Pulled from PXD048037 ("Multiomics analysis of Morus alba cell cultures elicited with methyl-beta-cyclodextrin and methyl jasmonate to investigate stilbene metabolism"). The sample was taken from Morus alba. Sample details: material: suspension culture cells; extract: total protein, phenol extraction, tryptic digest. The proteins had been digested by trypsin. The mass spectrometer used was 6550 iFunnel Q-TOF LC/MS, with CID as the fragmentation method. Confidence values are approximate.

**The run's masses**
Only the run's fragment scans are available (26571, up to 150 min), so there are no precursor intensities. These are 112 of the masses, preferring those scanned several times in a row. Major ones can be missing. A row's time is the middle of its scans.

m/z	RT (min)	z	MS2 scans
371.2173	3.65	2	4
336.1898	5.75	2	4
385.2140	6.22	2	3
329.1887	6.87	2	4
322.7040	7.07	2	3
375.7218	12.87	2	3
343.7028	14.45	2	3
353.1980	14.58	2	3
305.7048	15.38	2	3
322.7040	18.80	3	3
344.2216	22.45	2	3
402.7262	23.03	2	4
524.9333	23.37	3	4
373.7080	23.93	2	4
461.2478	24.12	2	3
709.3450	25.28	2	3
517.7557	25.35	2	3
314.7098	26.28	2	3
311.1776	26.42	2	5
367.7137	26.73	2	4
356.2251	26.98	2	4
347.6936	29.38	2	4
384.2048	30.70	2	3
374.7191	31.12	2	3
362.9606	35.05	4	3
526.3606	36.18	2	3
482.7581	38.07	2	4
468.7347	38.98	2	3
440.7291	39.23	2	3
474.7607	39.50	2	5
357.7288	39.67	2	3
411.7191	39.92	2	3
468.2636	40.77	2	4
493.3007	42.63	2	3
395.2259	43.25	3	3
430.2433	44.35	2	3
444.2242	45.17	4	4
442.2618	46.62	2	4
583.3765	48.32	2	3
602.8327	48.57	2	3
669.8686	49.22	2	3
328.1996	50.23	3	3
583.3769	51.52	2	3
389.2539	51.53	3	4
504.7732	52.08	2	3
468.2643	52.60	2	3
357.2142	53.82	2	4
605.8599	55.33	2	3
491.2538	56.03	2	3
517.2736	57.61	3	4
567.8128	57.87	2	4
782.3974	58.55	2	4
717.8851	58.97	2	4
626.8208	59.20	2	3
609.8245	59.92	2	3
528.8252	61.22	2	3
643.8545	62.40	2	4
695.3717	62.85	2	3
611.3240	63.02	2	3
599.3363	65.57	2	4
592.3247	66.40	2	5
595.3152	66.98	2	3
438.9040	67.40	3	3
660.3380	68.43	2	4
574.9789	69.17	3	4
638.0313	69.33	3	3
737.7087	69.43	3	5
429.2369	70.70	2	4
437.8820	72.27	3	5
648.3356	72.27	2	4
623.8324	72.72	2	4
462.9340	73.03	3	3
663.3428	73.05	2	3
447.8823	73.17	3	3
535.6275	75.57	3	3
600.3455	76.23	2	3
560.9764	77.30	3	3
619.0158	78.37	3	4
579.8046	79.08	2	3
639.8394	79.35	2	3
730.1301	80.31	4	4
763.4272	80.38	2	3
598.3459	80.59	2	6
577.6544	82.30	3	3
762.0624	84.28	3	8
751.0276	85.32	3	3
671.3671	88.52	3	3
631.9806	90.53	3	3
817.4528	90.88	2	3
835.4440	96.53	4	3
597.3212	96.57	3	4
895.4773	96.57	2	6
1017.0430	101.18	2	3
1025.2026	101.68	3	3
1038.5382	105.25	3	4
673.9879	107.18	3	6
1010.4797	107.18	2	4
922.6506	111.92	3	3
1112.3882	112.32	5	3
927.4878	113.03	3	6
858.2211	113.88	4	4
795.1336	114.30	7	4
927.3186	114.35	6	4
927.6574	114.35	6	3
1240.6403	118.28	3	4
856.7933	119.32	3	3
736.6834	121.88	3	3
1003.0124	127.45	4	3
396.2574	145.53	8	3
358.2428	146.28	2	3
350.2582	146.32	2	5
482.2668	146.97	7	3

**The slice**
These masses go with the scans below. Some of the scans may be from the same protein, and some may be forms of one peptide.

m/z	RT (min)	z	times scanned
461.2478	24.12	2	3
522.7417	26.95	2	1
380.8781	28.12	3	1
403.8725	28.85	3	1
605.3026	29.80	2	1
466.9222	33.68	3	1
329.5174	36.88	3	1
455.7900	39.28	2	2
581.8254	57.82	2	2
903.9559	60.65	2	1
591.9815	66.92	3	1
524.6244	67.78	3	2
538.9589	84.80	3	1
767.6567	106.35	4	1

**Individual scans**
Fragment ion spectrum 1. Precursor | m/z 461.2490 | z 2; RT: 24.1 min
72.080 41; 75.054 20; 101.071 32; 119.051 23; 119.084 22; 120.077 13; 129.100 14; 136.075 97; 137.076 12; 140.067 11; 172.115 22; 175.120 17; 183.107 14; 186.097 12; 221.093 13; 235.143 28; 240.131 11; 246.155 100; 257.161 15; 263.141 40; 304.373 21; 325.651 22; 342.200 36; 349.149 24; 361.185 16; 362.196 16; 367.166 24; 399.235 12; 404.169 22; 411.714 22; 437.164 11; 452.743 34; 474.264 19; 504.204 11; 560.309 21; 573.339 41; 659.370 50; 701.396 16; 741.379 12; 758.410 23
Ion assignments: {"Imm-V": 72.08, "Imm-Q": 101.07, "Imm-Y": 136.08, "y1": 175.12, "b2": 221.09, "y2": 246.16, "y6-H2O^2+": 342.20, "b3": 349.15, "y3": 361.19, "y4": 474.26, "y5": 573.34, "y6": 701.40, "y7-NH3": 741.38, "y7": 758.41}
Candidate: YGQVIDAR
Assignment confidence: 0.90
Source protein: Glycine-rich RNA-binding protein 2 (L484_007114, W9RRE1, Morus notabilis)

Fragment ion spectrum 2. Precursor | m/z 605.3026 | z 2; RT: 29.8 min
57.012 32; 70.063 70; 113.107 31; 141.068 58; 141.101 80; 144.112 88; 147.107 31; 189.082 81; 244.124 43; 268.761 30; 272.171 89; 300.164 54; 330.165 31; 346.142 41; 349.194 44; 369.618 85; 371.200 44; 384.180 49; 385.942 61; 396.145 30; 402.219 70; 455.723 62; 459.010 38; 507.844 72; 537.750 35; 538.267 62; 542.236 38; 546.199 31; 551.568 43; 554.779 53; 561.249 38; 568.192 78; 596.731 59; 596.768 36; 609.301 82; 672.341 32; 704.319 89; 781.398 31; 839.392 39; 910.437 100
Ion assignments: {"Imm-P": 70.06, "a2": 272.17, "b2": 300.16, "b3": 371.20, "y3-NH3": 384.18, "y8^2+": 455.72, "y4": 538.27, "y5": 609.30, "b6": 672.34, "y7": 839.39, "y8": 910.44}
Candidate: LWATEAHPER
Assignment confidence: 0.90
Source protein: Putative NAD(P)H-dependent oxidoreductase 1 (L484_012247, W9RMY9, Morus notabilis)

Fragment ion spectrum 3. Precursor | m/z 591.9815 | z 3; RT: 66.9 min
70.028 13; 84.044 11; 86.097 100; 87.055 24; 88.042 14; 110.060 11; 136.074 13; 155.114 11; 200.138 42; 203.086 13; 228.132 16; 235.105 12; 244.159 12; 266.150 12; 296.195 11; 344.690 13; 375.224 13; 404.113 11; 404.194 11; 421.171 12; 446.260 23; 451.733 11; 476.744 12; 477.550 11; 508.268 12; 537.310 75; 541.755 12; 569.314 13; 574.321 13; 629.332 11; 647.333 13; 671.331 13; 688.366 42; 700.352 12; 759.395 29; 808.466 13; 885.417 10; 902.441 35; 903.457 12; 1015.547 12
Ion assignments: {"Imm-E-H2O": 84.04, "Imm-L/I": 86.10, "a1": 87.06, "Imm-Y": 136.07, "a2": 200.14, "b2": 228.13, "y6^2+": 344.69, "y3": 375.22, "y4": 446.26, "b7^2+": 451.73, "b8^2+": 508.27, "y5": 574.32, "y6-NH3": 671.33, "y6": 688.37, "b12^2+": 700.35, "y7": 759.40, "b7-NH3": 885.42, "b7": 902.44, "b8": 1015.55}
Candidate: NIIHFYNLANQAVEK
Assignment confidence: 0.99
Source protein: V-type proton ATPase catalytic subunit A (L484_003800, W9S238, Morus notabilis)

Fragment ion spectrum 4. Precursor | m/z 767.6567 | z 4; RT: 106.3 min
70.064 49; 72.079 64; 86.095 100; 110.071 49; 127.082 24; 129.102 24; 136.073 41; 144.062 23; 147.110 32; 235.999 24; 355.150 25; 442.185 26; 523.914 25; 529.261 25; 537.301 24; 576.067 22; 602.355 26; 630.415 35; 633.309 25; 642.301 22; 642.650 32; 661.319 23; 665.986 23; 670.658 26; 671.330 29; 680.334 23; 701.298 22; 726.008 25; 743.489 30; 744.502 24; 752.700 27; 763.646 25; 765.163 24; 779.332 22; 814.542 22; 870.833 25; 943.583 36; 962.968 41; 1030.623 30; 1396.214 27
Ion assignments: {"Imm-P": 70.06, "Imm-L/I": 86.10, "Imm-H": 110.07, "y1-H2O": 129.10, "Imm-Y": 136.07, "b6^2+": 355.15, "y6": 630.42, "b17^3+": 642.30, "y7": 743.49, "y8": 814.54, "y9": 943.58, "b17^2+": 962.97, "y10": 1030.62, "b26-NH3^2+": 1396.21}
Candidate: HFDTAHIYQTEKPLGDAISEALSLGLIK
Assignment confidence: 0.90
Source protein: Putative NAD(P)H-dependent oxidoreductase 1 (L484_012247, W9RMY9, Morus notabilis)

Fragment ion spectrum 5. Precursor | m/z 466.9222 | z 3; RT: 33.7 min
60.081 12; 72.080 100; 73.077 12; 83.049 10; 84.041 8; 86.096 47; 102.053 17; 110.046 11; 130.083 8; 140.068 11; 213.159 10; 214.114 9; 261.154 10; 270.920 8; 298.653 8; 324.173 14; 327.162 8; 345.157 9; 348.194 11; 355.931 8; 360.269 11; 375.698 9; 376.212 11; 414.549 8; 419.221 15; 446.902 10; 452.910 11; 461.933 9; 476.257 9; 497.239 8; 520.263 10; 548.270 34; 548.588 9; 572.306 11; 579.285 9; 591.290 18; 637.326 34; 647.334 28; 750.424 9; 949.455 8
Ion assignments: {"Imm-V": 72.08, "Imm-L/I": 86.10, "y2": 261.15, "int(LAC[Carbamidomethyl])": 345.16, "b6^2+": 348.19, "b4": 497.24, "y4": 520.26, "b5-NH3": 579.29, "y5": 591.29}
Candidate: SK[Carbamyl]THVVLAC[Carbamidomethyl]VNK
Assignment confidence: 0.30
Competing matches: [Carbamyl]-SKTHVVLAC[Carbamidomethyl]VNK [0.05]
Source protein: Proteasome subunit alpha type (L484_009012, W9RHL2, Morus notabilis), if the peptide is right

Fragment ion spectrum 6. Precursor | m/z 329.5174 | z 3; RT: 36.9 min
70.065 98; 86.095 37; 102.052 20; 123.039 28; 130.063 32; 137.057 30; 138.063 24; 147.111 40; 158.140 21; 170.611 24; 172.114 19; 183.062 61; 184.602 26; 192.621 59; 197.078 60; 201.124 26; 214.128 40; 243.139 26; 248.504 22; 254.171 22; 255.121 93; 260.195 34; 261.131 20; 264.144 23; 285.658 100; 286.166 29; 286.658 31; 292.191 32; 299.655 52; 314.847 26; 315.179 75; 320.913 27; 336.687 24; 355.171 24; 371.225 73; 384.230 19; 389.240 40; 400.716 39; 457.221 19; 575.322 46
Ion assignments: {"Imm-P": 70.07, "Imm-L/I": 86.10, "y1": 147.11, "b2": 214.13, "y2": 260.20, "b5^2+": 299.66, "b3": 315.18, "y5^2+": 336.69, "b6-H2O^2+": 355.17, "y3-H2O": 371.23, "y3": 389.24, "y4": 575.32}
Candidate: GRTPWEIK
Assignment confidence: 0.99
Source protein: SHSP domain-containing protein (L484_027612, W9RCI5, Morus notabilis)

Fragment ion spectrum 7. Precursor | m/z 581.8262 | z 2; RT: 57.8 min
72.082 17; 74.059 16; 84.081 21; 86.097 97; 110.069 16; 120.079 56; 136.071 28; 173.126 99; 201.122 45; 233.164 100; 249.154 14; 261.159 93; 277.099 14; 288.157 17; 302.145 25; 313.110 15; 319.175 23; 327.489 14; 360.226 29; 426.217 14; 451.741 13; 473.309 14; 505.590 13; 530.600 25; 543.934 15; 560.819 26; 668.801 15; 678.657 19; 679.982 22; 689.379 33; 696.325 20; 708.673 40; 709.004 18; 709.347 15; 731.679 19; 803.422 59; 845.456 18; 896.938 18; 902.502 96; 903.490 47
Ion assignments: {"Imm-V": 72.08, "Imm-T": 74.06, "Imm-K-NH3": 84.08, "Imm-L/I": 86.10, "Imm-F": 120.08, "a2": 233.16, "b2": 261.16, "b3": 360.23, "y4": 473.31, "y6": 689.38, "b7": 803.42, "y8": 902.50}
Candidate: FIVNDTINVK
Assignment confidence: 0.99
Source protein: Elongation factor Ts, mitochondrial (EFTS, W9S906, Morus notabilis)

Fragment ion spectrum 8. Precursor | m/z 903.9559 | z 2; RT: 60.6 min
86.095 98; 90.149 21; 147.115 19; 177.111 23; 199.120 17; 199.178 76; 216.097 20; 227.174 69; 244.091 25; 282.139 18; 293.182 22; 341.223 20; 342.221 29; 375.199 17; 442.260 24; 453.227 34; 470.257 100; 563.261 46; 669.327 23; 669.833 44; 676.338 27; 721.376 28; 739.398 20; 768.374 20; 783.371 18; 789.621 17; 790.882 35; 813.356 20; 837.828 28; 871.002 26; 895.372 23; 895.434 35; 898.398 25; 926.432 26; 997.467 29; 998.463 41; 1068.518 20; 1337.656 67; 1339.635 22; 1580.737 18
Ion assignments: {"Imm-L/I": 86.10, "y1": 147.12, "a2": 199.18, "int(NE-CO)": 216.10, "b2": 227.17, "int(NE)": 244.09, "b3": 341.22, "y3": 375.20, "b4-NH3": 453.23, "b4": 470.26, "y5": 563.26, "y13^2+": 669.33, "b7-H2O": 721.38, "b7": 739.40, "y15^2+": 790.88, "y7": 813.36, "precursor-NH3^2+": 895.43, "y8": 926.43, "y9": 997.47, "y10": 1068.52, "y13": 1337.66, "y15": 1580.74}
Candidate: IINEPTAAALSYGMNNK
Assignment confidence: 0.99
Source protein: Heat shock 70 kDa protein, mitochondrial (L484_014800, W9SKK5, Morus notabilis)

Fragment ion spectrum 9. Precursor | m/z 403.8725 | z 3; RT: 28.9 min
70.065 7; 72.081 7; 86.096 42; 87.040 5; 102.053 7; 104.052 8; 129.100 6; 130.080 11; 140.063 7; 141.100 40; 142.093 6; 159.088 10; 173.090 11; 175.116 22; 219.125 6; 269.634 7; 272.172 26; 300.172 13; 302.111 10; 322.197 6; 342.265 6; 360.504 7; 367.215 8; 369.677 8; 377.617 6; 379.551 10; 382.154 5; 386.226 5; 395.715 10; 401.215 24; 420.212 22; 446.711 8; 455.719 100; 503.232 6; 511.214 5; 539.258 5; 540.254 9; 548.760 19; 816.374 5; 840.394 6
Ion assignments: {"Imm-P": 70.07, "Imm-L/I": 86.10, "Imm-E": 102.05, "int(AT)": 173.09, "y1": 175.12, "a2": 272.17, "b2": 300.17, "y6^2+": 369.68, "y3": 401.22, "y7^2+": 420.21, "y8-H2O^2+": 446.71, "y8^2+": 455.72, "y9-NH3^2+": 540.25, "y9^2+": 548.76}
Candidate: LWATEAHPER
Assignment confidence: 0.99
Source protein: Putative NAD(P)H-dependent oxidoreductase 1 (L484_012247, W9RMY9, Morus notabilis)

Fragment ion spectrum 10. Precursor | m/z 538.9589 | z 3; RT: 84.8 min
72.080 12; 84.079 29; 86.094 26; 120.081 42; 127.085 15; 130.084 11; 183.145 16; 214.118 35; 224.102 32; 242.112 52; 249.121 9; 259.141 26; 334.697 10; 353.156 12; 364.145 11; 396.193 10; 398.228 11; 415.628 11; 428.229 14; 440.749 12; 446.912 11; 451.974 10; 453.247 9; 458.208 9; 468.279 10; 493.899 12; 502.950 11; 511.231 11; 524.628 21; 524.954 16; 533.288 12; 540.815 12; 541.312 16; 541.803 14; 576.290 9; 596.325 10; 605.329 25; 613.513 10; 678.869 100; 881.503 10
Ion assignments: {"Imm-V": 72.08, "Imm-L/I": 86.09, "Imm-F": 120.08, "int(VN)": 214.12, "b2-NH3": 242.11, "b2": 259.14, "y7^2+": 440.75, "precursor-NH3^3+": 533.29, "y9^2+": 540.82, "y9^2+ isotope": 541.31, "y10-H2O^2+": 596.33, "y10^2+": 605.33, "y11^2+": 678.87}
Candidate: SK[Carbamyl]FESLVNHLIER
Assignment confidence: 0.40
Source protein: Heat shock 70 kDa protein, mitochondrial (L484_014800, W9SKK5, Morus notabilis), if the peptide is right

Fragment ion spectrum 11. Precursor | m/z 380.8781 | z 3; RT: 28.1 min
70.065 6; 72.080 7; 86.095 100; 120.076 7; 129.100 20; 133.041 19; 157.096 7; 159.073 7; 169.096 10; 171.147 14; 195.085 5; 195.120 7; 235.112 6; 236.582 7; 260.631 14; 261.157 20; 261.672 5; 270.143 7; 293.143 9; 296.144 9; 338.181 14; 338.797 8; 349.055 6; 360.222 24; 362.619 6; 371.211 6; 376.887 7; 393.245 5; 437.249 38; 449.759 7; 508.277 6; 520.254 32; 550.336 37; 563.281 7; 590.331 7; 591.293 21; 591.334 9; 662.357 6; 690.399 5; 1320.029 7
Ion assignments: {"Imm-V": 72.08, "Imm-L/I": 86.10, "Imm-C(cam)": 133.04, "y4^2+": 260.63, "y2": 261.16, "y5^2+": 296.14, "b3": 338.18, "y3": 360.22, "b4": 437.25, "y4": 520.25, "b5": 550.34, "y5": 591.29}
Candidate: THVVLAC[Carbamidomethyl]VNK
Assignment confidence: 0.99
Source protein: Proteasome subunit alpha type (L484_009012, W9RHL2, Morus notabilis)

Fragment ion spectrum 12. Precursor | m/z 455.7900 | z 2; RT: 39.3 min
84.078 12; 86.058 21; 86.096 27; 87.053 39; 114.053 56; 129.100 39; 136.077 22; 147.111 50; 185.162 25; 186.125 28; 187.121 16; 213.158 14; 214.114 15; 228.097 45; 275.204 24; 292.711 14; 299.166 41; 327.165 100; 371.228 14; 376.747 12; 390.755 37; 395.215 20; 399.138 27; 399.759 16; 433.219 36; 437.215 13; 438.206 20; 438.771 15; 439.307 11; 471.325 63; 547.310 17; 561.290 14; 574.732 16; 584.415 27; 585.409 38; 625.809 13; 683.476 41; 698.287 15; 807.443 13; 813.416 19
Ion assignments: {"a1": 86.06, "Imm-L/I": 86.10, "Imm-N": 87.05, "b1": 114.05, "y1-H2O": 129.10, "y1": 147.11, "int(VI-CO)": 185.16, "int(VI)": 213.16, "b2": 228.10, "y2": 275.20, "y5^2+": 292.71, "a3": 299.17, "b3": 327.17, "y7-NH3^2+": 390.76, "y4": 471.33, "y5": 584.42, "y6": 683.48}
Candidate: [Acetyl]-ANVIPVKK
Assignment confidence: 0.99
Source protein: Putative NAD(P)H-dependent oxidoreductase 1 (L484_012247, W9RMY9, Morus notabilis)

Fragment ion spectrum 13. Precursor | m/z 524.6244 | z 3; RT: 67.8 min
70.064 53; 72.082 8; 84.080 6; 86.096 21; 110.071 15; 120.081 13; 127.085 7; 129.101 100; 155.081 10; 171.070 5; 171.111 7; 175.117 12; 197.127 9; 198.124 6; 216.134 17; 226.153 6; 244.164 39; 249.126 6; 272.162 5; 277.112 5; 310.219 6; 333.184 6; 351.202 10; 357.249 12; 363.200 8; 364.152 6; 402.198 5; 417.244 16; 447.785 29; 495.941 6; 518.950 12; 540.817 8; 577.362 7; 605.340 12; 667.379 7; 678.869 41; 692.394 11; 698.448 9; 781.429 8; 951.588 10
Ion assignments: {"Imm-V": 72.08, "Imm-K-NH3": 84.08, "Imm-L/I": 86.10, "Imm-H": 110.07, "Imm-F": 120.08, "y1": 175.12, "b2-H2O": 198.12, "b2": 216.13, "b3": 363.20, "int(FES)": 364.15, "y3": 417.24, "precursor-NH3^3+": 518.95, "y9^2+": 540.82, "y10^2+": 605.34, "y5": 667.38, "y11^2+": 678.87, "y6": 781.43}
Candidate: SKFESLVNHLIER
Assignment confidence: 0.99
Source protein: Heat shock 70 kDa protein, mitochondrial (L484_014800, W9SKK5, Morus notabilis)

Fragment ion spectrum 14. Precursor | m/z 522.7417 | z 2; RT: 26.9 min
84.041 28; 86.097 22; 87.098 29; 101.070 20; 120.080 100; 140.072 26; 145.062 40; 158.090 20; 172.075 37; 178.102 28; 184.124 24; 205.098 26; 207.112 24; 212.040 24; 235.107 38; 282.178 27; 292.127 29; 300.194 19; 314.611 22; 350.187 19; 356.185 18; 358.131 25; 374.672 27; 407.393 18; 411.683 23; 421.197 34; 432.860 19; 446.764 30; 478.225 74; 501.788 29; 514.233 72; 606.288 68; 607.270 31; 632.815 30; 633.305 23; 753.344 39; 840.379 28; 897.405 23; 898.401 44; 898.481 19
Ion assignments: {"Imm-Q": 101.07, "Imm-F": 120.08, "y1-NH3": 158.09, "b2": 205.10, "b3": 292.13, "y7-H2O^2+": 411.68, "y4": 478.23, "precursor-NH3^2+": 514.23, "y5": 606.29, "y6": 753.34, "y7": 840.38, "y8": 897.41}
Candidate: FGSFQESSR
Assignment confidence: 0.99
Source protein: Proteasome subunit alpha type (L484_009012, W9RHL2, Morus notabilis)

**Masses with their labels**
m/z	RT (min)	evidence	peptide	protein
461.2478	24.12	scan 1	YGQVIDAR	Glycine-rich RNA-binding protein 2 (W9RRE1)
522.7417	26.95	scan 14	FGSFQESSR	Proteasome subunit alpha type (W9RHL2)
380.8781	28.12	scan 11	THVVLAC[Carbamidomethyl]VNK	Proteasome subunit alpha type (W9RHL2)
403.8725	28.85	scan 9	LWATEAHPER	Putative NAD(P)H-dependent oxidoreductase 1 (W9RMY9)
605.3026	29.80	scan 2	LWATEAHPER	Putative NAD(P)H-dependent oxidoreductase 1 (W9RMY9)
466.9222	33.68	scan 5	SK[Carbamyl]THVVLAC[Carbamidomethyl]VNK (only a guess)	Proteasome subunit alpha type (W9RHL2), if the peptide is right
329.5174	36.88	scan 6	GRTPWEIK	SHSP domain-containing protein (W9RCI5)
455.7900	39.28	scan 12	[Acetyl]-ANVIPVKK	Putative NAD(P)H-dependent oxidoreductase 1 (W9RMY9)
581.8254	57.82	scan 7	FIVNDTINVK	EFTS
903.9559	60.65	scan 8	IINEPTAAALSYGMNNK	Heat shock 70 kDa protein, mitochondrial (W9SKK5)
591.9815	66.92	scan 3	NIIHFYNLANQAVEK	V-type proton ATPase catalytic subunit A (W9S238)
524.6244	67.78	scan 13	SKFESLVNHLIER	Heat shock 70 kDa protein, mitochondrial (W9SKK5)
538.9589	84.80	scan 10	SK[Carbamyl]FESLVNHLIER (only a guess)	Heat shock 70 kDa protein, mitochondrial (W9SKK5), if the peptide is right
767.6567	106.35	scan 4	HFDTAHIYQTEKPLGDAISEALSLGLIK	Putative NAD(P)H-dependent oxidoreductase 1 (W9RMY9)

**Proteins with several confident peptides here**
- Scans 2, 4, 9 and 12: 3 peptides of Putative NAD(P)H-dependent oxidoreductase 1 (L484_012247, W9RMY9, Morus notabilis). These scans cover residues 2-9, 49-76 and 87-96 of its 323 residues.
- Scans 8 and 13: 2 peptides of Heat shock 70 kDa protein, mitochondrial (L484_014800, W9SKK5, Morus notabilis). These scans cover residues 215-231 and 341-353 of its 669 residues. Scan 10 may belong here too.
- Scans 11 and 14: 2 peptides of Proteasome subunit alpha type (L484_009012, W9RHL2, Morus notabilis). These scans cover residues 42-51 and 176-184 of its 286 residues. Scan 5 may belong here too.